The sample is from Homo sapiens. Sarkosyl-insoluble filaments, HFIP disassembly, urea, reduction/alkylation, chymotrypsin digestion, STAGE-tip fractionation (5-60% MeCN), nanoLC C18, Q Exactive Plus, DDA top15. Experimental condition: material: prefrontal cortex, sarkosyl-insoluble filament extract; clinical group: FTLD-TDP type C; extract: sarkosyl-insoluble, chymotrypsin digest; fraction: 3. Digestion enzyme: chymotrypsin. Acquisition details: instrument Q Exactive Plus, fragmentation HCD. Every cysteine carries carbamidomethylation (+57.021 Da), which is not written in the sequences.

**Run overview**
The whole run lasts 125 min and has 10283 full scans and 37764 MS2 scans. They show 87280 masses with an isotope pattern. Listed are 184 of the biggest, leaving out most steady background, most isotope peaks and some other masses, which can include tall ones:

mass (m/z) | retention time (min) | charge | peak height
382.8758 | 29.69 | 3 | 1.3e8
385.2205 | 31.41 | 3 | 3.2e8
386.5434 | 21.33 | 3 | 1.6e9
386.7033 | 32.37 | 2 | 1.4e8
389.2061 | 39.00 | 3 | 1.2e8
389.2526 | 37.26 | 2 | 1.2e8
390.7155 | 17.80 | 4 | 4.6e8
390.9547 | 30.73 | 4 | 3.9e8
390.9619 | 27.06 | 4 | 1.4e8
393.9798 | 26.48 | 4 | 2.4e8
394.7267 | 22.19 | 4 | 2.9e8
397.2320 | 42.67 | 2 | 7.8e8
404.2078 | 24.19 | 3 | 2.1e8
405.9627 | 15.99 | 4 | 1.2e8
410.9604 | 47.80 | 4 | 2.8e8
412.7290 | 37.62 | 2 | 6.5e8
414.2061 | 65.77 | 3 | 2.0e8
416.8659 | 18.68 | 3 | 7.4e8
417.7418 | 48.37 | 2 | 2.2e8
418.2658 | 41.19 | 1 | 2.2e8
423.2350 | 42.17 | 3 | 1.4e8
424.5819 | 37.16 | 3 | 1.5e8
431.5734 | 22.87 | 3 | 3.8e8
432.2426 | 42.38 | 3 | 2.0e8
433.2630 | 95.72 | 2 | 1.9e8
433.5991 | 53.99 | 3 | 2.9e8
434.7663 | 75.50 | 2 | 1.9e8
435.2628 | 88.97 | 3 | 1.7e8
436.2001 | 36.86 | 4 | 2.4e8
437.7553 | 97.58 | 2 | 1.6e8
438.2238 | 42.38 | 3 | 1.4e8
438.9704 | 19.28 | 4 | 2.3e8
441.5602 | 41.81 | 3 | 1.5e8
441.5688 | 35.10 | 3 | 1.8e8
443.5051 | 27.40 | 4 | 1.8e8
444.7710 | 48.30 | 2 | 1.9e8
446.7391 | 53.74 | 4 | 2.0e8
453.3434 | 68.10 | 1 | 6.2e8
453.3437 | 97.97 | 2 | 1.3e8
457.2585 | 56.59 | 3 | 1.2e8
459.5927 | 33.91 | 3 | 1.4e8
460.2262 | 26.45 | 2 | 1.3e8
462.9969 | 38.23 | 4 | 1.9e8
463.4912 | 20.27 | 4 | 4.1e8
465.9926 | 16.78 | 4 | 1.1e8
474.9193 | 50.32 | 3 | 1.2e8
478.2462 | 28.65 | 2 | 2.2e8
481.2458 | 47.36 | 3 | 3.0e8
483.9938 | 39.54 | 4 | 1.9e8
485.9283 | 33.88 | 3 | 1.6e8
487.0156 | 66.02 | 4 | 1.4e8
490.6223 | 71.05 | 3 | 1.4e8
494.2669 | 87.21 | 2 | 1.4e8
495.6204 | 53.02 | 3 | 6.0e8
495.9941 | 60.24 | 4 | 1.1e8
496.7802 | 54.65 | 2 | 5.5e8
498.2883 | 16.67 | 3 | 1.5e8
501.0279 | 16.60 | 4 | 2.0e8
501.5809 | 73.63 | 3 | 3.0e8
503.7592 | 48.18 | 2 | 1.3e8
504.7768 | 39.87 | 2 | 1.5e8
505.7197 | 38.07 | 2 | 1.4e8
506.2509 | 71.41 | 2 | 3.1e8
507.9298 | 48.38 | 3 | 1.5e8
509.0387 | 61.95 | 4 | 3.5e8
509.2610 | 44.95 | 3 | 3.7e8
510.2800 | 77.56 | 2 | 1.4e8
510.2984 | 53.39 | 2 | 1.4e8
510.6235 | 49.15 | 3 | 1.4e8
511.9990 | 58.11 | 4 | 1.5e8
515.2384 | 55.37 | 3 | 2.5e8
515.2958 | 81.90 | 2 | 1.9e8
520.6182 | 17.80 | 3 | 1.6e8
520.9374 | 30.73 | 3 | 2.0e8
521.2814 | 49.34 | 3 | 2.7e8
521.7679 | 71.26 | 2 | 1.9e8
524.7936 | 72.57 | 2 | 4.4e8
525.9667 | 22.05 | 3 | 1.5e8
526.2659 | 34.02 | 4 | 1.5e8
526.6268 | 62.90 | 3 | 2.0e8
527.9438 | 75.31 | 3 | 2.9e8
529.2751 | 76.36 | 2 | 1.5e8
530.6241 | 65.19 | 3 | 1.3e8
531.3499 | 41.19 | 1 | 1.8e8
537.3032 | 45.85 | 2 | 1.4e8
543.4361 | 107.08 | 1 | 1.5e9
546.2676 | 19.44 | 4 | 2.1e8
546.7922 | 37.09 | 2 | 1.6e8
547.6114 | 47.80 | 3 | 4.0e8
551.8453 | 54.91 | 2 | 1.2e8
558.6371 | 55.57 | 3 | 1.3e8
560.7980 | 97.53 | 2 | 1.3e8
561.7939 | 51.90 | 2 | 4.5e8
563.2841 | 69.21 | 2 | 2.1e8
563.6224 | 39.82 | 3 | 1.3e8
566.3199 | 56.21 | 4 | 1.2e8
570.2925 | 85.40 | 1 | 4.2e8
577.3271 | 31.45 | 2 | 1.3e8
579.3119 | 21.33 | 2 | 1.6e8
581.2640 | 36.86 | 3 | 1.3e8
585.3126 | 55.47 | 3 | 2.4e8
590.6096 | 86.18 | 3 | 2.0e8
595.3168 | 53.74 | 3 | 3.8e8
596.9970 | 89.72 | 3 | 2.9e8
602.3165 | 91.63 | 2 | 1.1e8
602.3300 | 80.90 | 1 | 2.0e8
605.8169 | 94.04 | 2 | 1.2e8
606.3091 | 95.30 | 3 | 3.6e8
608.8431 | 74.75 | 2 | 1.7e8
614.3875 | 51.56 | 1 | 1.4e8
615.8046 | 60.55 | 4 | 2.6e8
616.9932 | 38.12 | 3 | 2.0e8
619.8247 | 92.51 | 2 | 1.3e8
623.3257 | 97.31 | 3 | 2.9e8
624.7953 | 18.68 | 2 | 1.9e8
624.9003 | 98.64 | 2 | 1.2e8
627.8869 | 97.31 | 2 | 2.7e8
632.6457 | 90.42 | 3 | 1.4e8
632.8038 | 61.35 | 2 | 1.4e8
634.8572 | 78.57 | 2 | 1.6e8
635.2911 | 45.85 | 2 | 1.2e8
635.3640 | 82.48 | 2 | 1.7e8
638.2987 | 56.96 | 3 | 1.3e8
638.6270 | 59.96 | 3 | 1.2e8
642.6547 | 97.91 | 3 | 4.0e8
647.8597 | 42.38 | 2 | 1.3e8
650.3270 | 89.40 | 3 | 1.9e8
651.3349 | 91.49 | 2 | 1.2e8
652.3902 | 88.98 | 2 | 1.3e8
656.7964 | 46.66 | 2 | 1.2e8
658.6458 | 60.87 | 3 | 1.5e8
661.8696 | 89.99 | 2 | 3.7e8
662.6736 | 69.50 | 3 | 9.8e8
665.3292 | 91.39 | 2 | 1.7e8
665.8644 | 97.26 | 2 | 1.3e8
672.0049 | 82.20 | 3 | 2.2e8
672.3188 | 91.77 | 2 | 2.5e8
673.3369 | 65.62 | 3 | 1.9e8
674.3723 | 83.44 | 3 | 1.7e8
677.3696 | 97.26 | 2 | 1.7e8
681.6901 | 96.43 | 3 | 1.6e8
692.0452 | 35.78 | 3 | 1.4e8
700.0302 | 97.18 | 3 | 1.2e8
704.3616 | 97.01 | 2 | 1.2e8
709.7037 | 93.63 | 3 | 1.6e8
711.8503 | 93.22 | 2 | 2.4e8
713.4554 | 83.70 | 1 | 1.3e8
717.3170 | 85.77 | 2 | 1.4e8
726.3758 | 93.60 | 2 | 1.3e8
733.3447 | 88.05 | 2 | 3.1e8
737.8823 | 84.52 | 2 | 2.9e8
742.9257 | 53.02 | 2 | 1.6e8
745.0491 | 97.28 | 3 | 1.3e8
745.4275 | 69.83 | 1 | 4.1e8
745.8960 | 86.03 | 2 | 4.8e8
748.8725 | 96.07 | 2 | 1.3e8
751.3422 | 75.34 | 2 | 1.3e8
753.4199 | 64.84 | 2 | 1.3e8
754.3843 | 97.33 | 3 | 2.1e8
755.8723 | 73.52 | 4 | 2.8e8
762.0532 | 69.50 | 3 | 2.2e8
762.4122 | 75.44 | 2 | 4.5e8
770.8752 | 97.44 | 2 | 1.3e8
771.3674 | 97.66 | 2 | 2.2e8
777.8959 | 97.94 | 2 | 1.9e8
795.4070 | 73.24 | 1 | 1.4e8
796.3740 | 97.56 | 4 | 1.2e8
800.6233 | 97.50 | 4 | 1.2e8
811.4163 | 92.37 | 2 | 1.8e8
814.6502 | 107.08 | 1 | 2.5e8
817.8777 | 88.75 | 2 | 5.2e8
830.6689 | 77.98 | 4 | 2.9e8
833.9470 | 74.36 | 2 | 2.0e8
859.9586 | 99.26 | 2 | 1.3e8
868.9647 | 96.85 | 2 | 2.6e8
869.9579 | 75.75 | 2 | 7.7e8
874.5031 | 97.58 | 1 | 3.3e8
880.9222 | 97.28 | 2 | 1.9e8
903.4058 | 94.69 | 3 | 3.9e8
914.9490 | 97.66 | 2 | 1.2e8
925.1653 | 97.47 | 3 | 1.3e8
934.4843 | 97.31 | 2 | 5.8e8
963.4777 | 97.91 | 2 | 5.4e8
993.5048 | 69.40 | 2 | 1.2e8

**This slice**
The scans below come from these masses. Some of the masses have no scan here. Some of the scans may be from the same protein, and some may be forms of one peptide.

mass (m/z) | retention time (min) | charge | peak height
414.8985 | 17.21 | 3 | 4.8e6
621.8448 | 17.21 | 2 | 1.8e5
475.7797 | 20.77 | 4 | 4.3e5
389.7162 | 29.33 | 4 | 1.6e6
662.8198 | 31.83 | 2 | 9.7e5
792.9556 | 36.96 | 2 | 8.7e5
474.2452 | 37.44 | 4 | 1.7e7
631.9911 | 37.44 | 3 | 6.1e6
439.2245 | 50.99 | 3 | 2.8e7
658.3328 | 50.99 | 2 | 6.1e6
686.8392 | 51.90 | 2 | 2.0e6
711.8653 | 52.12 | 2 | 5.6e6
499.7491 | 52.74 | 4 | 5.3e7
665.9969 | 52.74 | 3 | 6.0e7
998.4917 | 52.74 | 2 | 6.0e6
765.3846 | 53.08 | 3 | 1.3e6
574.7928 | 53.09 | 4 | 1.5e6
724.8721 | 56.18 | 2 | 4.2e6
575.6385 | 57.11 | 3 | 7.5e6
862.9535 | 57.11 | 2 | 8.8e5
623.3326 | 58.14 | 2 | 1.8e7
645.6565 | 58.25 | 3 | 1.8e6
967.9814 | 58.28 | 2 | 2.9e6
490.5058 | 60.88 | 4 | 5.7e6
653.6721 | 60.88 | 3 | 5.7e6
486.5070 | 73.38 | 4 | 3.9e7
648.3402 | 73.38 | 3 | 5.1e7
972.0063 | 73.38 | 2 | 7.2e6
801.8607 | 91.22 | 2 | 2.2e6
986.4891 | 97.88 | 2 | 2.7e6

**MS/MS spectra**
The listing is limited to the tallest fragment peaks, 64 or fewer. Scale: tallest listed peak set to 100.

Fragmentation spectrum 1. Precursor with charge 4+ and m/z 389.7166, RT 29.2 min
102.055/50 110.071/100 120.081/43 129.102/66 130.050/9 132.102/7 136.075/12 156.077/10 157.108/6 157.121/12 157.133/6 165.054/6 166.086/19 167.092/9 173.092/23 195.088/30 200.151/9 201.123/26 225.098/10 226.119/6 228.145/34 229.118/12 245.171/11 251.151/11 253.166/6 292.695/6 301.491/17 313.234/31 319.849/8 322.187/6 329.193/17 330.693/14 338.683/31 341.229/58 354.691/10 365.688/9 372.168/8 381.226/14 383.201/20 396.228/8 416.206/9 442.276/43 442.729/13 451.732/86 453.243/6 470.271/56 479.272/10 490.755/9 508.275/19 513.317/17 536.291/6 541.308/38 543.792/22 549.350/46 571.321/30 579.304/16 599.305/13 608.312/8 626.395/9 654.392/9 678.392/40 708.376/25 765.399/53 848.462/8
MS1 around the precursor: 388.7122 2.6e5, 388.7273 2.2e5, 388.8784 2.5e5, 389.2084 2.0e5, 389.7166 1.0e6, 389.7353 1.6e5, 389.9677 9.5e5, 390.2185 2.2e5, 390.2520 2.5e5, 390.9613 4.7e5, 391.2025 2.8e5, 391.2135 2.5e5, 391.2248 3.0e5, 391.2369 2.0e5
Proposed peptide: RAIEALHGHELRPG
ID confidence: 99%
Protein: RNA-binding protein 14 (RBM14, Q96PK6)
Assignments:
y2	173.092
y3	329.193
y4	442.276
y5	571.321
y6	708.376
y6 2+	354.691
y7	765.399
y7 2+	383.201
y8 2+	451.732
y8 3+	301.491
y9 2+	508.275
y10 2+	543.792
y11 2+	608.312
b2	228.145
b3	341.229
b4	470.271
b5	541.308
b6	654.392
b7 2+	396.228
y8-H2O 2+	442.729
y11-H2O 2+	599.305
b4-NH3	453.243
a2	200.151
a3	313.234
a5	513.317
a6	626.395
int. HG-CO	167.092
int. HG	195.088
int. LH	251.151
int. ALH	322.187
int. HELR	536.291
imm. E	102.055
imm. H	110.071

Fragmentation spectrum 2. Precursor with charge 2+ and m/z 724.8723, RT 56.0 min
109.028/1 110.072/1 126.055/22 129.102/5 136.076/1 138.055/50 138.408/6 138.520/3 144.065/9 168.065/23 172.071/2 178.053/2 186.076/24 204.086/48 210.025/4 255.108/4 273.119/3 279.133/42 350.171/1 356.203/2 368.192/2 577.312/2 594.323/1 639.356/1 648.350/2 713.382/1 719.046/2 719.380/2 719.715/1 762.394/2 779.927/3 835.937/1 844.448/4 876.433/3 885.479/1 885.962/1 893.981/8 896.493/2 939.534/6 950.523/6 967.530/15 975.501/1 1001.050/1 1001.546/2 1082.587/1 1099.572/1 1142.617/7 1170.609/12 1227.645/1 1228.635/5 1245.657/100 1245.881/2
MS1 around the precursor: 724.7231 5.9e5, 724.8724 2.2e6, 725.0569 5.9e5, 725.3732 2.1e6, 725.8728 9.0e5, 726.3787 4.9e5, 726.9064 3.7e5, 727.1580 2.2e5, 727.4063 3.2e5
Proposed peptide: no reliable match

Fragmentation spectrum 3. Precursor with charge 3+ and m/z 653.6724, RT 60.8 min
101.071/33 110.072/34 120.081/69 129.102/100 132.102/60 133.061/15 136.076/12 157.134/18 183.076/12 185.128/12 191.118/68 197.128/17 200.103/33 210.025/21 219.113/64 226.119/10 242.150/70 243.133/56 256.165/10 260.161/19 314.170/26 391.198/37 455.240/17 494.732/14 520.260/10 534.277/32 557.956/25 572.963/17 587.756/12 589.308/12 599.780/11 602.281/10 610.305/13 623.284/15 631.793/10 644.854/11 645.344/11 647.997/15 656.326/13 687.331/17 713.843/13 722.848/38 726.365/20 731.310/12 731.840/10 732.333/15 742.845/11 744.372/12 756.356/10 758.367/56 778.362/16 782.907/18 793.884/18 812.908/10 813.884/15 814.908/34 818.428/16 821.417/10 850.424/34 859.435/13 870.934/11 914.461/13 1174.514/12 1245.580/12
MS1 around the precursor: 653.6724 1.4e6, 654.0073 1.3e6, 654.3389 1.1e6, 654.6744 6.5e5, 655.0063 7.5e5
Proposed peptide: AFVHM(ox)EKEADAKAAIAQL
ID confidence: 99%
Protein: RNA-binding protein 14 (RBM14, Q96PK6)
Assignments:
y1	132.102
y2	260.161
y15 2+	821.417
b2	219.113
b4	455.240
b5	602.281
b6	731.310
b8 2+	494.732
b10	1174.514
b10 2+	587.756
b11 2+	623.284
b12 2+	687.331
b13 2+	722.848
b14 2+	758.367
b15 2+	814.908
b16 2+	850.424
b17 2+	914.461
y2-H2O	242.150
y2-NH3	243.133
y3-NH3	314.170
y14-NH3 2+	744.372
y15-NH3 2+	812.908
b13-H2O 2+	713.843
a2	191.118
p-NH3 3+	647.997
int. AI-CO	157.134
int. AI	185.128
int. AQ	200.103
int. AAI	256.165
imm. Q	101.071
imm. H	110.072
imm. F	120.081

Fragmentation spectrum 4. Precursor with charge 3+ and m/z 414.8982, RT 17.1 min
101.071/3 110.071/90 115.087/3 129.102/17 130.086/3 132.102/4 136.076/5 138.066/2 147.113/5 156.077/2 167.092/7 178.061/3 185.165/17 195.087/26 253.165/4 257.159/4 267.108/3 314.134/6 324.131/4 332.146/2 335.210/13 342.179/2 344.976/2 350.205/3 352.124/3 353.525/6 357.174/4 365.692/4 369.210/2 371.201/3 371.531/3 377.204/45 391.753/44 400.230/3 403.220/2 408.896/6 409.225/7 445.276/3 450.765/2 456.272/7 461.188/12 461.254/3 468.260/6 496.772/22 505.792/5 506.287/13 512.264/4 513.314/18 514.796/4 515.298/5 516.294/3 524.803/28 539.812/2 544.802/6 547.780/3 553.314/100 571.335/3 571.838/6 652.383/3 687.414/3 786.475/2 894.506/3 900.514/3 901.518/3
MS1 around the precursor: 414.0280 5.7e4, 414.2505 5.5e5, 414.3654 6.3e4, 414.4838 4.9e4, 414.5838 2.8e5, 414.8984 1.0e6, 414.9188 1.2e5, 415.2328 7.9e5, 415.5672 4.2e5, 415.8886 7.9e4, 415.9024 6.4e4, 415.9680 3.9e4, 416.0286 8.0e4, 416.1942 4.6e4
Proposed peptide: HGHELRPGRAL
ID confidence: 99%
Protein: RNA-binding protein 14 (RBM14, Q96PK6)
Assignments:
y1	132.102
y5	513.314
y5 2+	257.159
y6 2+	335.210
y7 2+	391.753
y8 2+	456.272
y9 2+	524.803
y9 3+	350.205
y10 2+	553.314
y10 3+	369.210
b2	195.087
b3	332.146
b4	461.188
b6 2+	365.692
y6-NH3	652.383
y8-NH3	894.506
y9-NH3 2+	516.294
y10-NH3 2+	544.802
b3-H2O	314.134
b6-NH3 2+	357.174
b9-NH3 2+	512.264
b10-NH3 2+	547.780
a2	167.092
p-H2O 3+	408.896
p-NH3 3+	409.225
int. HE	267.108
int. GHE	324.131
imm. H	110.071

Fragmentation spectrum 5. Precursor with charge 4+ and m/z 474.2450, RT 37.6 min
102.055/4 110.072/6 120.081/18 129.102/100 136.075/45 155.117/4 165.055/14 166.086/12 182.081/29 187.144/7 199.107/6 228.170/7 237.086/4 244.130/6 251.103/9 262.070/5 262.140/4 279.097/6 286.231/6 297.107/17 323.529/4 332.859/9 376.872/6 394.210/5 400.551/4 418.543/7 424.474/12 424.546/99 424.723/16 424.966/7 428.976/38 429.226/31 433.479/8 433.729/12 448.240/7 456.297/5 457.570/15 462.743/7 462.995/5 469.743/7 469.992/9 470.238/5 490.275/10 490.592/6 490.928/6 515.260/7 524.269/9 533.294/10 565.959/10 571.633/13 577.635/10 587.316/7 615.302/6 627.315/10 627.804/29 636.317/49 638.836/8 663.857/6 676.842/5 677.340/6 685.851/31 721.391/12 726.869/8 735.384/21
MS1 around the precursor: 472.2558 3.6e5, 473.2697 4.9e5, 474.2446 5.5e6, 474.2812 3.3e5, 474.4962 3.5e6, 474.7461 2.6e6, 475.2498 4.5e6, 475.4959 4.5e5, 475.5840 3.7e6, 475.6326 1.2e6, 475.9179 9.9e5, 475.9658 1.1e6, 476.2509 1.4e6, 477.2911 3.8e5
Proposed peptide: ERRGRVIECDVVKDY
ID confidence: 99%
Protein: RNA-binding protein 14 (RBM14, Q96PK6)
Assignments:
y1	182.081
y2	297.107
y4	524.269
b8 3+	332.859
b10 2+	636.317
b10 3+	424.546
b11 2+	685.851
b11 3+	457.570
b12 2+	735.384
b12 3+	490.592
b13 3+	533.294
b14 3+	571.633
y2-H2O	279.097
b8-NH3 2+	490.275
b10-H2O 2+	627.315
b10-NH3 2+	627.804
b11-H2O 2+	676.842
b11-NH3 2+	677.340
a1	102.055
p-H2O 4+	469.743
p-NH3 4+	469.992
int. VK	228.170
int. KD	244.130
imm. Y	136.075
b12 3+ isotope	490.928

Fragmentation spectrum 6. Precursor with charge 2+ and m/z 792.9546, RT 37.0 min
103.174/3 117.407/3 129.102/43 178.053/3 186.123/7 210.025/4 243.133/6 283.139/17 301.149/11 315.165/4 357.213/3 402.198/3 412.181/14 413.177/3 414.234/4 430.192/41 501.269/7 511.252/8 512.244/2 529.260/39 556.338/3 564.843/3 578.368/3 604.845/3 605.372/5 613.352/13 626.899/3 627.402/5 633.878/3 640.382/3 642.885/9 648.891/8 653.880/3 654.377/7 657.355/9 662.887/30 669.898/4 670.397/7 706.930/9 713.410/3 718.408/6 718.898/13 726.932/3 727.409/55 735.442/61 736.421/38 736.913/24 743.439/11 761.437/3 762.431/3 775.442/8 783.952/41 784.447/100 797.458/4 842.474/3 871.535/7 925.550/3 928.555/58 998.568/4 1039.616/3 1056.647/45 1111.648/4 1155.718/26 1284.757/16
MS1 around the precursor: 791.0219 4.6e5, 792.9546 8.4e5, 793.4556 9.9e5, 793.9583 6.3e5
Proposed peptide: N(deam)GKEVKGKRINVEL
ID confidence: 99%
Protein: RNA-binding protein 14 (RBM14, Q96PK6)
Assignments:
y6	743.439
y7	871.535
y8	928.555
y9	1056.647
y10	1155.718
y10 2+	578.368
y11	1284.757
y11 2+	642.885
y12 2+	706.930
y13 2+	735.442
b3	301.149
b4	430.192
b5	529.260
b6	657.355
b8	842.474
b9	998.568
b10	1111.648
b11 2+	613.352
b12 2+	662.887
b13 2+	727.409
y2-H2O	243.133
y9-NH3	1039.616
y11-H2O 2+	633.878
y13-NH3 2+	726.932
b3-H2O	283.139
b4-H2O	412.181
b5-H2O	511.252
b11-NH3 2+	604.845
b12-H2O 2+	653.880
b12-NH3 2+	654.377
b13-H2O 2+	718.408
b13-NH3 2+	718.898
a4	402.198
a5	501.269
p-H2O 2+	783.952
p-NH3 2+	784.447
int. GK	186.123
int. GKE	315.165
int. KEV	357.213
int. GKEV	414.234

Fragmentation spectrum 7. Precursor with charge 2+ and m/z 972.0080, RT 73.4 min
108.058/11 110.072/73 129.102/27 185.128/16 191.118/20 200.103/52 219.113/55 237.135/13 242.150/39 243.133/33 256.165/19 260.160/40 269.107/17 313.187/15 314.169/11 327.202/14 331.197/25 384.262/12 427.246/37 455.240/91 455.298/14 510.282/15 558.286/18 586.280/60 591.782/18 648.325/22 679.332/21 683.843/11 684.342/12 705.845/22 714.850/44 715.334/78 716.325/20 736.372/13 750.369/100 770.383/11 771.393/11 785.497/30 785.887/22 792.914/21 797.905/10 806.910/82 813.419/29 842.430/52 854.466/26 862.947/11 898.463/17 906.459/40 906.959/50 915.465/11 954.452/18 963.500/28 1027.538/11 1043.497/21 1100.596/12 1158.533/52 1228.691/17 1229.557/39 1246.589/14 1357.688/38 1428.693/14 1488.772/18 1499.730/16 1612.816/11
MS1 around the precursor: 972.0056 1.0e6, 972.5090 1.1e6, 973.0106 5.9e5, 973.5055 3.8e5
Relative to scan 3, the neutral mass is about 15.99 Da lighter. Recurring here: that scan's b2, b4 and y2. Moved by the same mass, divided by the ion's charge: scan 3's b5 to 586.280, b10 to 1158.533, b12 2+ to 679.332, b13 2+ to 714.850, b14 2+ to 750.369.
Proposed peptide: AFVHMEKEADAKAAIAQL
ID confidence: 99%
Protein: RNA-binding protein 14 (RBM14, Q96PK6)
Assignments:
y2	260.160
y3	331.197
y11	1100.596
y12	1228.691
y14	1488.772
y15 2+	813.419
y16 2+	862.947
b2	219.113
b4	455.240
b5	586.280
b9	1043.497
b10	1158.533
b11	1229.557
b12 2+	679.332
b13	1428.693
b13 2+	714.850
b14	1499.730
b14 2+	750.369
b15	1612.816
b15 2+	806.910
b16 2+	842.430
b17 2+	906.459
y2-H2O	242.150
y2-NH3	243.133
y3-H2O	313.187
y3-NH3	314.169
y14-NH3 2+	736.372
b8-H2O	954.452
b13-H2O 2+	705.845
b15-H2O 2+	797.905
a2	191.118
a4	427.246
a5	558.286
p-NH3 2+	963.500
int. AI	185.128
int. AQ	200.103
int. VH	237.135
int. AAI	256.165
int. HM	269.107
int. AAIA	327.202
int. KAAI	384.262
imm. H	110.072
b17 2+ isotope	906.959

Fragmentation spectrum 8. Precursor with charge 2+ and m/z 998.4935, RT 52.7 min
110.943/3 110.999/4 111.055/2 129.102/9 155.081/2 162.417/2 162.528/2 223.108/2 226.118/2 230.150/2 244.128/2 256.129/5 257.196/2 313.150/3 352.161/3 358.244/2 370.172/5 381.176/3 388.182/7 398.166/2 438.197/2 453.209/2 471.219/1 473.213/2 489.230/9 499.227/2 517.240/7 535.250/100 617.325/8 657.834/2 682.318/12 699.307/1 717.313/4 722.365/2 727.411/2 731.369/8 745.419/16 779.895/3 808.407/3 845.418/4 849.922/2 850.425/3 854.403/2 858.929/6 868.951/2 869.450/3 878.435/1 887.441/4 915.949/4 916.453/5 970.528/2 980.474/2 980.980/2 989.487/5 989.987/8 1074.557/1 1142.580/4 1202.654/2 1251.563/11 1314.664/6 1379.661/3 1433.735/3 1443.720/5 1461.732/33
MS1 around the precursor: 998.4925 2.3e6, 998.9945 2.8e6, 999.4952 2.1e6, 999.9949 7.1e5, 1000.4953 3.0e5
Proposed peptide: SGDKTKKPGAGDTAFPGTGGF
ID confidence: 99%
Protein: RNA-binding protein 14 (RBM14, Q96PK6)
Assignments:
y2	223.108
y4	381.176
y5	438.197
y6	535.250
y7	682.318
y9	854.403
y14	1251.563
y15	1379.661
y18 2+	868.951
b4	388.182
b5	489.230
b6	617.325
b7	745.419
b10	970.528
b12	1142.580
b14	1314.664
b14 2+	657.834
b15	1461.732
b15 2+	731.369
b16 2+	779.895
b17 2+	808.407
b18 2+	858.929
b19 2+	887.441
b20 2+	915.949
y6-H2O	517.240
b4-H2O	370.172
b5-H2O	471.219
b7-H2O	727.411
b15-H2O	1443.720
b15-H2O 2+	722.365
b18-H2O 2+	849.922
b19-H2O 2+	878.435
a15	1433.735
p-H2O 2+	989.487
p-NH3 2+	989.987
int. PG	155.081
int. PGA	226.118
int. KT	230.150
int. DK	244.128
int. PGT	256.129
int. KK	257.196
int. PGTG	313.150
int. KTK	358.244
int. PGAGD	398.166
b18-H2O 2+ isotope	850.425
y18 2+ isotope	869.450
b20 2+ isotope	916.453

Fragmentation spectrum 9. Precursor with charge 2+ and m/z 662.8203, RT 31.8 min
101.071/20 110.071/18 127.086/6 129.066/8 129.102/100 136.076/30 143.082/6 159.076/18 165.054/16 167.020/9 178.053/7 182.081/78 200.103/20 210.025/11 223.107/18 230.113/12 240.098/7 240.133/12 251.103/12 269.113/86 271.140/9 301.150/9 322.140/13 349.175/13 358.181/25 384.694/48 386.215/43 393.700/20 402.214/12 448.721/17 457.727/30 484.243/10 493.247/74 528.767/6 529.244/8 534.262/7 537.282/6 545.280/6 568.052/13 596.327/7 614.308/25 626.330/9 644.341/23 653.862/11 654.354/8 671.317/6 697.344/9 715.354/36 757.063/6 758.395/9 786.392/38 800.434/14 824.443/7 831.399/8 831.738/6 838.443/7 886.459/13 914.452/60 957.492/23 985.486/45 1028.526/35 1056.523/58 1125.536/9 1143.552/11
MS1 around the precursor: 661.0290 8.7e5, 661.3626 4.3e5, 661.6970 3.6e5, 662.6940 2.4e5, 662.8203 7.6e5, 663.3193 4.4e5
Proposed peptide: RTQPMTAQAASY
ID confidence: 99%
Protein: RNA-binding protein 14 (RBM14, Q96PK6)
Assignments:
y1	182.081
y2	269.113
b3	386.215
b5	614.308
b6	715.354
b6 2+	358.181
b7	786.392
b7 2+	393.700
b8	914.452
b8 2+	457.727
b9	985.486
b9 2+	493.247
b10	1056.523
b10 2+	528.767
b11	1143.552
y2-H2O	251.103
y3-H2O	322.140
b6-H2O	697.344
b6-H2O 2+	349.175
b7-H2O 2+	384.694
b8-H2O 2+	448.721
b9-H2O 2+	484.243
b11-H2O	1125.536
a7	758.395
a8	886.459
a9	957.492
a10	1028.526
int. AA	143.082
int. AS	159.076
int. AQ	200.103
int. TQ	230.113
int. AQA	271.140
int. TAQ	301.150
int. PMTAQ	529.244
imm. Q	101.071
imm. Y	136.076

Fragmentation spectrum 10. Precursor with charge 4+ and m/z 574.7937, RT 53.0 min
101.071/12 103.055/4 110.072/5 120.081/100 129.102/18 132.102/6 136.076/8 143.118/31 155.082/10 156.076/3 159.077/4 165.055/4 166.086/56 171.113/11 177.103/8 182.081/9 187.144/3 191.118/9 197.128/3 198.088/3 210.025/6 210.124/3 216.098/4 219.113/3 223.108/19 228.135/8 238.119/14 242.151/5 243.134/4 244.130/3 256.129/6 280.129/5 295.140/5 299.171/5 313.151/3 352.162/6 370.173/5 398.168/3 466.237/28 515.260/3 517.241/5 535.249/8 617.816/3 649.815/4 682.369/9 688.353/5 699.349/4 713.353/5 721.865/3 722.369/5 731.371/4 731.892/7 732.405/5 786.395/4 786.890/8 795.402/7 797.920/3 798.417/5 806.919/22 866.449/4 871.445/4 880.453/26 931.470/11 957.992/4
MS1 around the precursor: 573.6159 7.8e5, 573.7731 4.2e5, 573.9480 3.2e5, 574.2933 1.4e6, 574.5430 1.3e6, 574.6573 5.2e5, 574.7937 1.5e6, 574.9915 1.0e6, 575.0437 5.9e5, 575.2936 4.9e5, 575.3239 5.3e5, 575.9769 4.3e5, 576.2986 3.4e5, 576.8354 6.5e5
Proposed peptide: AVQSGDKTKKPGAGDTAFPGTGGF via the M+2 peak
ID confidence: 90%
Protein: RNA-binding protein 14 (RBM14, Q96PK6)
Assignments:
y1	166.086
y2	223.108
y3	280.129
y6	535.249
b2	171.113
b3	299.171
b17 2+	806.919
b18 2+	880.453
y6-H2O	517.241
b17-H2O 2+	797.920
b18-H2O 2+	871.445
a2	143.118
int. PG	155.082
int. GT	159.077
int. AF-CO	191.118
int. QS-H2O	198.088
int. QS	216.098
int. AF	219.113
int. VQ	228.135
int. PGT-H2O	238.119
int. DK	244.130
int. PGT	256.129
int. PGTG	313.151
int. PGTGG	370.173
int. PGAGD	398.168
imm. Q	101.071
imm. F	120.081
b17-H2O 2+ isotope	798.417

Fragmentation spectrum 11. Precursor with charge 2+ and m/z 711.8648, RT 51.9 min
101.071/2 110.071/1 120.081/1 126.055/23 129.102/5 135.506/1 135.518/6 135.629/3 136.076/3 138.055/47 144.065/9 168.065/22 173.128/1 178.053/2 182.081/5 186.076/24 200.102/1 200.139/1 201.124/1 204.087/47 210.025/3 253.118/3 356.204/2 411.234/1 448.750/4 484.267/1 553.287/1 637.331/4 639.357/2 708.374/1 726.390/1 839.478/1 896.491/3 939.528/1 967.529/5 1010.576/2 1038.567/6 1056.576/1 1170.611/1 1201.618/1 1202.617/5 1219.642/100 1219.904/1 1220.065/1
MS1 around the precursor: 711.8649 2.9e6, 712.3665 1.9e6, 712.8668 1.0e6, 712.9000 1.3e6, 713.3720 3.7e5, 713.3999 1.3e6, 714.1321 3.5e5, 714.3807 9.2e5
Proposed peptide: RAQPSVSLGAAY with O-linked sugar of composition HexNAc1 (+203.079 Da); the site is not settled
ID confidence: 90%
Protein: RNA-binding protein 14 (RBM14, Q96PK6)
Assignments:
y1	182.081
y2	253.118
b3	356.204
b6	639.357
b7	726.390
b8	839.478
b9	896.491
b9 2+	448.750
b10	967.529
b10 2+	484.267
b11	1038.567
b7-H2O	708.374
b8-H2O 2+	411.234
a11	1010.576
HexNAc fragment	138.055
HexNAc fragment	144.065
HexNAc-2H2O	168.065
HexNAc-H2O	186.076
HexNAc	204.087
Y0	1219.642
int. SL-CO	173.128
int. AQ	200.102
int. SL	201.124
imm. Q	101.071
imm. Y	136.076

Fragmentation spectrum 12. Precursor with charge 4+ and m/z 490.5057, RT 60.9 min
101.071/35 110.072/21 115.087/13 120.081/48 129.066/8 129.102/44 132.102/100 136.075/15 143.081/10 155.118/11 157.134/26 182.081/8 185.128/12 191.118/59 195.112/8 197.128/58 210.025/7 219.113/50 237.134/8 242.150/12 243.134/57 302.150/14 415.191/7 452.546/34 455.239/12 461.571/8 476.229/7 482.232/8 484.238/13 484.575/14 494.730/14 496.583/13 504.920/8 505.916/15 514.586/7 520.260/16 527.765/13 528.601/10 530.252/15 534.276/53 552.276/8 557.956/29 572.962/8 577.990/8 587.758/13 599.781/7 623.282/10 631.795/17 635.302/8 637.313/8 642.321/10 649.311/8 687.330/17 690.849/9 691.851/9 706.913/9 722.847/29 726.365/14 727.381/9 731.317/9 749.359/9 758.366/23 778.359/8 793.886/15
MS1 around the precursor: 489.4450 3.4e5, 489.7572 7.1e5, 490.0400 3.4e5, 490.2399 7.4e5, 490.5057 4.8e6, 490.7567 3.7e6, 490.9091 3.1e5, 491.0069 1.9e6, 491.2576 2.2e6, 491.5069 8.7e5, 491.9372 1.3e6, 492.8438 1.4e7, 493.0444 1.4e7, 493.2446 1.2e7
The same neutral mass as scan 3, in a different charge state and at about the same time. Recurring here: scan 3's b6, b8 2+, b10 2+, b11 2+, b12 2+, b13 2+, b14 2+ and y1.
Proposed peptide: AFVHM(ox)EKEADAKAAIAQL
ID confidence: 99%
Protein: RNA-binding protein 14 (RBM14, Q96PK6)
Assignments:
y1	132.102
b2	219.113
b4	455.239
b6	731.317
b8 2+	494.730
b9 2+	530.252
b10 2+	587.758
b11 2+	623.282
b12 2+	687.330
b13 2+	722.847
b13 3+	482.232
b14 2+	758.366
b14 3+	505.916
y2-H2O	242.150
y2-NH3	243.134
b14-H2O 2+	749.359
a2	191.118
int. AA-CO	115.087
int. AA	143.081
int. AI-CO	157.134
int. AI	185.128
int. VH	237.134
imm. Q	101.071
imm. H	110.072
imm. F	120.081

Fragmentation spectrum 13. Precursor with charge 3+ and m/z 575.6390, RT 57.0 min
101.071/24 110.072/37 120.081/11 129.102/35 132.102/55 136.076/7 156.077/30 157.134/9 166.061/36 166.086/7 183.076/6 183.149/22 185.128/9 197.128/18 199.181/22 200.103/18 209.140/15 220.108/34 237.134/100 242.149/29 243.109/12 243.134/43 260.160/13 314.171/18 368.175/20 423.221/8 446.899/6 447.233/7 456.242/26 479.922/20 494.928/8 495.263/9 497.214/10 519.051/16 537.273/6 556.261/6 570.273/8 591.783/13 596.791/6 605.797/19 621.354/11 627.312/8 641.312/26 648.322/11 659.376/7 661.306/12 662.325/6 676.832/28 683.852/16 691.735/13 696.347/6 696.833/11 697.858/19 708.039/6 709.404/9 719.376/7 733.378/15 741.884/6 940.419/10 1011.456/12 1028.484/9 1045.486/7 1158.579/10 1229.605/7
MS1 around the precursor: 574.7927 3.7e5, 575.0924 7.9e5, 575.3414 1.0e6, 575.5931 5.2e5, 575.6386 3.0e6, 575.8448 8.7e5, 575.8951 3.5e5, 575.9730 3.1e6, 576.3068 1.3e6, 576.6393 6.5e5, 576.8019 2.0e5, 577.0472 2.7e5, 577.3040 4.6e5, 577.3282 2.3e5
Against scan 7, the neutral mass is about 218.11 Da lighter. Recurring here: that scan's y2. Moved by the same mass, divided by the ion's charge: scan 7's b4 to 237.134 (b2 here), b5 to 368.175 (b3 here), b10 to 940.419 (b8 here), b11 to 1011.456 (b9 here), b13 2+ to 605.797 (b11 2+ here).
Proposed peptide: VHMEKEADAKAAIAQL
ID confidence: 99%
Protein: RNA-binding protein 14 (RBM14, Q96PK6)
Assignments:
y1	132.102
y2	260.160
b2	237.134
b3	368.175
b4	497.214
b8	940.419
b9	1011.456
b11 2+	605.797
b12 2+	641.312
b13 2+	697.858
b14 2+	733.378
y2-H2O	242.149
y2-NH3	243.134
y3-NH3	314.171
b11-H2O 2+	596.791
a2	209.140
imm. Q	101.071
imm. H	110.072

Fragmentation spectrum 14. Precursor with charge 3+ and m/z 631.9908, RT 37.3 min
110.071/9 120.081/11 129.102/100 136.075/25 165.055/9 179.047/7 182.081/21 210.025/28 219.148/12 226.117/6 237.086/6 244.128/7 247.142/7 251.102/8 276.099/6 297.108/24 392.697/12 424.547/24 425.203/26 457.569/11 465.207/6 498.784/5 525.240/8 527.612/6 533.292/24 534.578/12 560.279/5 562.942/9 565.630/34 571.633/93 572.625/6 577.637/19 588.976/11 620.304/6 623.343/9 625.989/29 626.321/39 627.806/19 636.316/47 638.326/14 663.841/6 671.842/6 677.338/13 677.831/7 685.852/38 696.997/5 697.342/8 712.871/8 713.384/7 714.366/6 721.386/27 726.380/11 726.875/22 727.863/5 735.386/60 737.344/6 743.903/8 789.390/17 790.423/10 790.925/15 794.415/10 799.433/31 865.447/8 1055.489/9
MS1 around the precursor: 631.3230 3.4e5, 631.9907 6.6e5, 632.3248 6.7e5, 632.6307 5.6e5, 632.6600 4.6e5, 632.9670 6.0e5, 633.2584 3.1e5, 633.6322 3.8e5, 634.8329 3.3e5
Same neutral mass as scan 5, in a different charge state and at about the same time. The peaks in common include scan 5's b10 2+, b11 2+, b12 2+, y1 and y2.
Proposed peptide: ERRGRVIECDVVKDY
ID confidence: 99%
Protein: RNA-binding protein 14 (RBM14, Q96PK6)
Assignments:
y1	182.081
y2	297.108
y3	425.203
y5	623.343
y10 2+	620.304
y14 3+	588.976
b8 2+	498.784
b10 2+	636.316
b11 2+	685.852
b12 2+	735.386
b13 2+	799.433
b10-NH3 2+	627.806
b11-NH3 2+	677.338
b12-H2O 2+	726.380
b13-H2O 2+	790.423
b13-NH3 2+	790.925
p-H2O 3+	625.989
p-NH3 3+	626.321
int. KD	244.128
imm. Y	136.075

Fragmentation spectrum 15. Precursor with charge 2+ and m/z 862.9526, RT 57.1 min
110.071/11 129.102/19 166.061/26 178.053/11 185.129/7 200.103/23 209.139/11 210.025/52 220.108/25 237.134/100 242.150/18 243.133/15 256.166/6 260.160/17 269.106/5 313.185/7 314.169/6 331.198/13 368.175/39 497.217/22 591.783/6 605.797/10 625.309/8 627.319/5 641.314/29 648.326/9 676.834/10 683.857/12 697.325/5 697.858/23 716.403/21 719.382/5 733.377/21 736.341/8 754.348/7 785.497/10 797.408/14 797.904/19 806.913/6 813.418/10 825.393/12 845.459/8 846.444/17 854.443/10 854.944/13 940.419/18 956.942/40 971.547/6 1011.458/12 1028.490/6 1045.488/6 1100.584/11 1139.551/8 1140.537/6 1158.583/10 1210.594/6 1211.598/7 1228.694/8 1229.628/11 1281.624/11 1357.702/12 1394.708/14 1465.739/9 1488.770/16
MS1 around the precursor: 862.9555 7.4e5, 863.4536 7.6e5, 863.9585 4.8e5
Same neutral mass as scan 13, at another charge and at about the same time. The peaks in common include that scan's b4, b8, b9, b11 2+, b12 2+, b13 2+, b14 2+ and y2.
Proposed peptide: VHMEKEADAKAAIAQL
ID confidence: 99%
Protein: RNA-binding protein 14 (RBM14, Q96PK6)
Assignments:
y2	260.160
y3	331.198
y10	971.547
y11	1100.584
y12	1228.694
y14	1488.770
y15 2+	813.418
b2	237.134
b3	368.175
b4	497.217
b5	625.309
b6	754.348
b7	825.393
b8	940.419
b9	1011.458
b10	1139.551
b11	1210.594
b11 2+	605.797
b12	1281.624
b12 2+	641.314
b13	1394.708
b13 2+	697.858
b14	1465.739
b14 2+	733.377
b15 2+	797.408
y2-H2O	242.150
y2-NH3	243.133
y3-H2O	313.185
y3-NH3	314.169
b6-H2O	736.341
a2	209.139
p-NH3 2+	854.443
int. AI	185.129
int. AQ	200.103
int. AAI	256.166
int. HM	269.106
imm. H	110.071
b15 2+ isotope	797.904
p-NH3 2+ isotope	854.944
b11 isotope	1211.598

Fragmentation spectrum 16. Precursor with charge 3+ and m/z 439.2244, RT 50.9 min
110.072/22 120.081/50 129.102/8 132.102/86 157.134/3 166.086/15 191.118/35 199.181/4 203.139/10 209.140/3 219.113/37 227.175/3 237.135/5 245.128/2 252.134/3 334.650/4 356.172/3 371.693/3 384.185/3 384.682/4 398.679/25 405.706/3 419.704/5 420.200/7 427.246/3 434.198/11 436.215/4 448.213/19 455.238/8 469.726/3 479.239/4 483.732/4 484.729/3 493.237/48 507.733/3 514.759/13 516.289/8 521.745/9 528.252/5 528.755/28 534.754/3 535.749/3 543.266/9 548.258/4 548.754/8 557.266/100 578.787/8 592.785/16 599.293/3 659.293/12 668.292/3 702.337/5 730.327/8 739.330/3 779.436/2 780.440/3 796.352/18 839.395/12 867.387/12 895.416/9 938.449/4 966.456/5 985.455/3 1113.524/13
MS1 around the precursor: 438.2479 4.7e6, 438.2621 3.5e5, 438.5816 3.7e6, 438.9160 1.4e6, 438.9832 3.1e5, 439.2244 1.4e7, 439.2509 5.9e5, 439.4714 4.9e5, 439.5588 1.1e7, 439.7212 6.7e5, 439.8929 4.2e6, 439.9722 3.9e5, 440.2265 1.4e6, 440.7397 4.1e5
Proposed peptide: AFVHMRENAGAL
ID confidence: 99%
Protein: RNA-binding protein 14 (RBM14, Q96PK6)
Assignments:
y1	132.102
y2	203.139
b2	219.113
b4	455.238
b6 2+	371.693
b7 2+	436.215
b8 2+	493.237
b9 2+	528.755
b10	1113.524
b10 2+	557.266
b11 2+	592.785
b8-NH3 2+	484.729
b10-H2O 2+	548.258
b10-NH3 2+	548.754
a2	191.118
a4	427.246
int. VH-CO	209.140
int. VH	237.135
imm. H	110.072
imm. F	120.081

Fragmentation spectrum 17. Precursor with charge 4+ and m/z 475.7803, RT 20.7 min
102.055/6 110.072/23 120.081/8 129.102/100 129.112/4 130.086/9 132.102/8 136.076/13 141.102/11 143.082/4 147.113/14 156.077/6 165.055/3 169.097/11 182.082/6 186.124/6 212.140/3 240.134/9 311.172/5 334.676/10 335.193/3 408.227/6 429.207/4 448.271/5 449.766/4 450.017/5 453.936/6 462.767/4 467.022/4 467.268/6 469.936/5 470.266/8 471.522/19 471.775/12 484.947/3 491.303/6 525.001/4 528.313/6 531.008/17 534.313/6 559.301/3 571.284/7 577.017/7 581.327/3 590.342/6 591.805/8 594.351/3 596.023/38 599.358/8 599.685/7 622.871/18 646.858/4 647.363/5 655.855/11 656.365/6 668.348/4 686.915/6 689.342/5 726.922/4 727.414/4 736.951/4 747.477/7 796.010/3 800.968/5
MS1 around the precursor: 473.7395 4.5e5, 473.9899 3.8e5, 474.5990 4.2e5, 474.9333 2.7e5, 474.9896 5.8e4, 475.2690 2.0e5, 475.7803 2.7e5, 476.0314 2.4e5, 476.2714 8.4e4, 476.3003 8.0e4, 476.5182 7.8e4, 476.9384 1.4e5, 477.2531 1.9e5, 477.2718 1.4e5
Proposed peptide: NGKEVKGKRINVELSTK
ID confidence: 99%
Protein: RNA-binding protein 14 (RBM14, Q96PK6)
Assignments:
y1	147.113
y3	335.193
y4	448.271
y10 2+	594.351
y11 2+	622.871
y12 2+	686.915
y13 3+	491.303
y14 2+	800.968
y14 3+	534.313
y15 3+	577.017
y16 3+	596.023
b4	429.207
b6	656.365
b13 2+	726.922
b13 3+	484.947
y1-H2O	129.102
y1-NH3	130.086
y5-H2O	559.301
p-NH3 4+	471.522
imm. E	102.055
imm. R	129.112
p-NH3 4+ isotope	471.775

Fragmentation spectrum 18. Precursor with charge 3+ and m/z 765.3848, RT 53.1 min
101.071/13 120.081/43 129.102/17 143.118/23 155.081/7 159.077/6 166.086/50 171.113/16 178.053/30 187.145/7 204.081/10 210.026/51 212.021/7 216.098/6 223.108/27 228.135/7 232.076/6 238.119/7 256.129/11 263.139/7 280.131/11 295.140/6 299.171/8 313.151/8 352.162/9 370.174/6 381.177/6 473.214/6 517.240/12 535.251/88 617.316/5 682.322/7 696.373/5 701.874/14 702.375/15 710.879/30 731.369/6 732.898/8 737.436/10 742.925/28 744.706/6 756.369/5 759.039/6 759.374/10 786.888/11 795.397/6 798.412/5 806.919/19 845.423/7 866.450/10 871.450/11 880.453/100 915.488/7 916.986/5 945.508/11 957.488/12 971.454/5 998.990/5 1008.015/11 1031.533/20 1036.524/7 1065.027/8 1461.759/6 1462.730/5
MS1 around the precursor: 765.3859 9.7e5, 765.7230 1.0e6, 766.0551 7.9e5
Against scan 8, the neutral mass is about 298.16 Da heavier. Shared peaks include that scan's y2, y4, y6 and y7. Shifted by that mass, divided by the ion's charge: that scan's b6 to 915.488 (b9 here), b14 2+ to 806.919 (b17 2+ here), b15 2+ to 880.453 (b18 2+ here), b17 2+ to 957.488 (b20 2+ here), b18 2+ to 1008.015 (b21 2+ here).
Proposed peptide: AVQSGDKTKKPGAGDTAFPGTGGF
ID confidence: 90%
Protein: RNA-binding protein 14 (RBM14, Q96PK6)
Assignments:
y1	166.086
y2	223.108
y3	280.131
y4	381.177
y6	535.251
y7	682.322
b2	171.113
b3	299.171
b9	915.488
b17 2+	806.919
b18 2+	880.453
b20 2+	957.488
b21 2+	1008.015
b22 2+	1036.524
b23 2+	1065.027
y6-H2O	517.240
b17-NH3 2+	798.412
b18-H2O 2+	871.450
a2	143.118
int. PG	155.081
int. GT	159.077
int. QS	216.098
int. VQ	228.135
int. PGT-H2O	238.119
int. PGT	256.129
int. PGTG	313.151
int. PGTGG	370.174
imm. Q	101.071
imm. F	120.081

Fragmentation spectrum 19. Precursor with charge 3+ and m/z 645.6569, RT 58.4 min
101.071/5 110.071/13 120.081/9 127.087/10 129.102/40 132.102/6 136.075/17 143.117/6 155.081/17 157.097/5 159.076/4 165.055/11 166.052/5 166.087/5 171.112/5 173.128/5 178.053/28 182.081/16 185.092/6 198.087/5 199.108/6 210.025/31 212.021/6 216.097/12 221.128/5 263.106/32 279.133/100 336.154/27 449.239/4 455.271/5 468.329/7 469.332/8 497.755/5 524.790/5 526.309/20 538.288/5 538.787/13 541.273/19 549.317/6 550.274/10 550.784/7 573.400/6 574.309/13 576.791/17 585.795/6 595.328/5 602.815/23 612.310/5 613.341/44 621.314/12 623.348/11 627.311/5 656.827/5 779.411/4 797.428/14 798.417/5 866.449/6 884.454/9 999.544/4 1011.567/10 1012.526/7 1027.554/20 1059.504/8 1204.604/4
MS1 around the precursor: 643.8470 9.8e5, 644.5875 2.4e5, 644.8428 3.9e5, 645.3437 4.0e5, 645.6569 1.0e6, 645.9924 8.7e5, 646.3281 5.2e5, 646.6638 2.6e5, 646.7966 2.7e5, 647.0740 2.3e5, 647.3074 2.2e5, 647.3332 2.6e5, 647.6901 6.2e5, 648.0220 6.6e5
Proposed peptide: RGQLASPSSQSAAASSLGPY
ID confidence: 99%
Protein: RNA-binding protein 14 (RBM14, Q96PK6)
Assignments:
y1	182.081
y2	279.133
y3	336.154
y4	449.239
b4	455.271
b5	526.309
b6	613.341
b8	797.428
b9	884.454
b11 2+	550.274
b12 2+	585.795
b13 2+	621.314
b14 2+	656.827
b6-H2O	595.328
b8-H2O	779.411
b9-H2O	866.449
b10-H2O 2+	497.755
b11-H2O 2+	541.273
b12-H2O 2+	576.791
b13-H2O 2+	612.310
int. GP-CO	127.087
int. LG-CO	143.117
int. GP	155.081
int. SP-CO	157.097
int. AS	159.076
int. LG	171.112
int. SP	185.092
int. SQ-H2O	198.087
int. SQ	216.097
imm. Q	101.071
imm. Y	136.075

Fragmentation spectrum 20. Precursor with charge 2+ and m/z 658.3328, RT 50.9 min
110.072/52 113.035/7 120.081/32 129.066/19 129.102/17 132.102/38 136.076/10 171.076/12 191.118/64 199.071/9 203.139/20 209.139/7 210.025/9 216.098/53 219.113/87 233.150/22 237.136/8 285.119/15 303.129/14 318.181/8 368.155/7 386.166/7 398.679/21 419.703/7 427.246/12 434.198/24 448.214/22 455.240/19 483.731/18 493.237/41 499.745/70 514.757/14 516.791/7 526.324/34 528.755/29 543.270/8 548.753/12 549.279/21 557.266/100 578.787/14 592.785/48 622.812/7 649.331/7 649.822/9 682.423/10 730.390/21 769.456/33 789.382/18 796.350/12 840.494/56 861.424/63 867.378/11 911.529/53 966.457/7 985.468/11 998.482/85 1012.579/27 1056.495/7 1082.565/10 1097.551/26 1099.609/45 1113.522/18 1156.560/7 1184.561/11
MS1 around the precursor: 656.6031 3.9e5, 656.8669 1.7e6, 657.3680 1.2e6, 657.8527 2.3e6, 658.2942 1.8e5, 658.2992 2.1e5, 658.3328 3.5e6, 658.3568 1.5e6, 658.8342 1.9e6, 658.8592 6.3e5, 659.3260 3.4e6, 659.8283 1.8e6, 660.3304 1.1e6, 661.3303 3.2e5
Same neutral mass as scan 16, in a different charge state and at about the same time. Shared peaks include scan 16's b4, b8 2+, b9 2+, b10, b10 2+, b11 2+, y1 and y2.
Proposed peptide: AFVHMRENAGAL
ID confidence: 99%
Protein: RNA-binding protein 14 (RBM14, Q96PK6)
Assignments:
y1	132.102
y2	203.139
y7	730.390
y8	861.424
y9	998.482
y9 2+	499.745
y10	1097.551
y10 2+	549.279
y11 2+	622.812
b2	219.113
b3	318.181
b4	455.240
b8	985.468
b8 2+	493.237
b9	1056.495
b9 2+	528.755
b10	1113.522
b10 2+	557.266
b11	1184.561
b11 2+	592.785
b10-NH3 2+	548.753
a2	191.118
a4	427.246
a11	1156.560
p-H2O 2+	649.331
p-NH3 2+	649.822
int. AG	129.066
int. VH-CO	209.139
int. VH	237.136
imm. H	110.072
imm. F	120.081

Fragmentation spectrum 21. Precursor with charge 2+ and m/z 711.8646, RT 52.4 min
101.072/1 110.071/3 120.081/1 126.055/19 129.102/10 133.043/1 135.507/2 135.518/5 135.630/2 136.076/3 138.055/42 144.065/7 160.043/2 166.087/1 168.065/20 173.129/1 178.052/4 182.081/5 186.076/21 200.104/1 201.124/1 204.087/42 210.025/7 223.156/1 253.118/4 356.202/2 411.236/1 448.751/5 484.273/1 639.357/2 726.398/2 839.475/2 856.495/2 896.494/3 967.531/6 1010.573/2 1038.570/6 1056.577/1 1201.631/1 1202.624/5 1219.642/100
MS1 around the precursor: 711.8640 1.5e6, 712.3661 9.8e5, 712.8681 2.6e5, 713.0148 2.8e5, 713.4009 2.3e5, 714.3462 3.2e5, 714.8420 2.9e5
Proposed peptide: RAQPSVSLGAAY, carrying O-linked sugar of composition HexNAc1 (+203.079 Da) at an undetermined site
ID confidence: 90%
Protein: RNA-binding protein 14 (RBM14, Q96PK6)
Assignments:
y1	182.081
y2	253.118
b3	356.202
b6	639.357
b8	839.475
b9	896.494
b9 2+	448.751
b10	967.531
b10 2+	484.273
b11	1038.570
b8-H2O 2+	411.236
a11	1010.573
HexNAc fragment	138.055
HexNAc fragment	144.065
HexNAc-2H2O	168.065
HexNAc-H2O	186.076
HexNAc	204.087
Y0	1219.642
int. SL-CO	173.129
int. AQ	200.104
int. SL	201.124
imm. Q	101.072
imm. Y	136.076

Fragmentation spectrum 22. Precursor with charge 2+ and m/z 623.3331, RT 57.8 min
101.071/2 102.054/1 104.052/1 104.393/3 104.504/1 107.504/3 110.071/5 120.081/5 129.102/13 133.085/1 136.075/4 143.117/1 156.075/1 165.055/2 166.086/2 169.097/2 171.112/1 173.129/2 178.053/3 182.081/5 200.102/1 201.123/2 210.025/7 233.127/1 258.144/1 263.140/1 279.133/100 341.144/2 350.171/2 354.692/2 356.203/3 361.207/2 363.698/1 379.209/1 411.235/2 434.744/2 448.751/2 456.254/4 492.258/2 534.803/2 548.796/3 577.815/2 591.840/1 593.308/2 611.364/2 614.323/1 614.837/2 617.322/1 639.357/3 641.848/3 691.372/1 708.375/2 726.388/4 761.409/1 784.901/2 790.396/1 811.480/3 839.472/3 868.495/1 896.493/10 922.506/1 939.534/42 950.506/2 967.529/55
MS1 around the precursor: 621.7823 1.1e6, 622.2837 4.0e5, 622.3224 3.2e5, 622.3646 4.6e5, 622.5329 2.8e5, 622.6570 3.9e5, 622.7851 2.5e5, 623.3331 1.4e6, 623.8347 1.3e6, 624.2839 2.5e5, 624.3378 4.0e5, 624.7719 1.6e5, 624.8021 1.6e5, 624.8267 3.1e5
Proposed peptide: RAQPSVSLGAPY
ID confidence: 99%
Protein: RNA-binding protein 14 (RBM14, Q96PK6)
Assignments:
y1	182.081
y2	279.133
y3	350.171
b3	356.203
b6	639.357
b7	726.388
b7 2+	363.698
b8	839.472
b9	896.493
b9 2+	448.751
b10	967.529
b7-H2O	708.375
b7-H2O 2+	354.692
b8-H2O 2+	411.235
b10-NH3	950.506
a6	611.364
a8	811.480
a9	868.495
a10	939.534
p-H2O 2+	614.323
int. LG-CO	143.117
int. AP	169.097
int. LG	171.112
int. SL-CO	173.129
int. AQ	200.102
int. SL	201.123
int. SLG	258.144
imm. Q	101.071
imm. Y	136.075

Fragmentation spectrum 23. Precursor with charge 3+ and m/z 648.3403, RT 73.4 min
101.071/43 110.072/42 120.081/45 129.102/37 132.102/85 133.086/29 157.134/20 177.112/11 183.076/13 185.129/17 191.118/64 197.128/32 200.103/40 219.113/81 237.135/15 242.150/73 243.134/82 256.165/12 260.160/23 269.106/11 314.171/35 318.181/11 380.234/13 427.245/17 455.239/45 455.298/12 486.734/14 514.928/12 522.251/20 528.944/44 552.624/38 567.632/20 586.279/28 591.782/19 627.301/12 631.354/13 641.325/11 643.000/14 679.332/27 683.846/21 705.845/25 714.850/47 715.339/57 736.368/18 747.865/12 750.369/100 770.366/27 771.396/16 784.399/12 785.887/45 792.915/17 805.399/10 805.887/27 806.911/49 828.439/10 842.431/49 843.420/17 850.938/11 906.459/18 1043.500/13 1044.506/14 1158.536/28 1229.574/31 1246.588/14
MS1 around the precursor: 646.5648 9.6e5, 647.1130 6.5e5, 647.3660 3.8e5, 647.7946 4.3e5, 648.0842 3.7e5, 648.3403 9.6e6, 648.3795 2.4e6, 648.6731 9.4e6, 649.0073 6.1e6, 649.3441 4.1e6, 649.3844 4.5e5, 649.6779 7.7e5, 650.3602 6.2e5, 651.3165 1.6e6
Same neutral mass as scan 7, in a different charge state and at about the same time. Recurring here: scan 7's b9, b12 2+, b13 2+, b14 2+, b15 2+, b16 2+, b17 2+ and y2.
Proposed peptide: AFVHMEKEADAKAAIAQL
ID confidence: 99%
Protein: RNA-binding protein 14 (RBM14, Q96PK6)
Assignments:
y1	132.102
y2	260.160
b2	219.113
b3	318.181
b4	455.239
b5	586.279
b7	843.420
b8 2+	486.734
b9	1043.500
b9 2+	522.251
b12 2+	679.332
b13 2+	714.850
b14 2+	750.369
b15 2+	806.911
b16 2+	842.431
b17 2+	906.459
y2-H2O	242.150
y2-NH3	243.134
y3-NH3	314.171
b13-H2O 2+	705.845
a2	191.118
a4	427.245
int. AI-CO	157.134
int. AI	185.129
int. AQ	200.103
int. VH	237.135
int. AAI	256.165
int. HM	269.106
imm. Q	101.071
imm. H	110.072
imm. F	120.081
b9 isotope	1044.506

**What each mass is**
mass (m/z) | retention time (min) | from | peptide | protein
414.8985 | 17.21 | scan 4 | HGHELRPGRAL | RBM14
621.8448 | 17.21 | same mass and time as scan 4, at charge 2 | HGHELRPGRAL | RBM14
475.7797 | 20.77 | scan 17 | NGKEVKGKRINVELSTK | RBM14
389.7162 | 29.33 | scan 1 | RAIEALHGHELRPG | RBM14
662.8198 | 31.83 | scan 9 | RTQPMTAQAASY | RBM14
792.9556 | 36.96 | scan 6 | N(deam)GKEVKGKRINVEL | RBM14
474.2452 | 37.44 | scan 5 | ERRGRVIECDVVKDY | RBM14
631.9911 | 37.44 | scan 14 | ERRGRVIECDVVKDY | RBM14
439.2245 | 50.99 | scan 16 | AFVHMRENAGAL | RBM14
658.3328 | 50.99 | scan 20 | AFVHMRENAGAL | RBM14
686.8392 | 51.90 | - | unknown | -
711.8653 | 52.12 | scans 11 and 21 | RAQPSVSLGAAY plus O-linked sugar of composition HexNAc1 (+203.079 Da), site not determined | RBM14
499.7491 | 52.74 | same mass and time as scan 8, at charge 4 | SGDKTKKPGAGDTAFPGTGGF | RBM14
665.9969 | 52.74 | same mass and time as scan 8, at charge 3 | SGDKTKKPGAGDTAFPGTGGF | RBM14
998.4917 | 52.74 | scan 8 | SGDKTKKPGAGDTAFPGTGGF | RBM14
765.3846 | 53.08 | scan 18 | AVQSGDKTKKPGAGDTAFPGTGGF | RBM14
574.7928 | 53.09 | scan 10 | AVQSGDKTKKPGAGDTAFPGTGGF via the M+2 peak | RBM14
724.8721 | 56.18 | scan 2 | unknown | -
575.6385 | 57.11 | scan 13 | VHMEKEADAKAAIAQL | RBM14
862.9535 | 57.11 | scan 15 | VHMEKEADAKAAIAQL | RBM14
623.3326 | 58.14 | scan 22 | RAQPSVSLGAPY | RBM14
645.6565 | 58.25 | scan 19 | RGQLASPSSQSAAASSLGPY | RBM14
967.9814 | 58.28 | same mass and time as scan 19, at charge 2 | RGQLASPSSQSAAASSLGPY | RBM14
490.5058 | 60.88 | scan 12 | AFVHM(ox)EKEADAKAAIAQL | RBM14
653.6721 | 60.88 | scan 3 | AFVHM(ox)EKEADAKAAIAQL | RBM14
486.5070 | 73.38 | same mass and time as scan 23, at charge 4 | AFVHMEKEADAKAAIAQL | RBM14
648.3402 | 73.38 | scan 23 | AFVHMEKEADAKAAIAQL | RBM14
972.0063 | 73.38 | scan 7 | AFVHMEKEADAKAAIAQL | RBM14
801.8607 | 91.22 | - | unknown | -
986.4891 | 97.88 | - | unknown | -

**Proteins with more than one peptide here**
- Scans 1, 3, 4, 5, 6, 7, 8, 9, 10, 11, 12, 13, 14, 15, 16, 17, 18, 19, 20, 21, 22 and 23: 14 peptides of RNA-binding protein 14 (RBM14, Q96PK6). These scans cover residues 38-66, 100-149, 158-181, 238-249 and 262-305 of its 669 residues.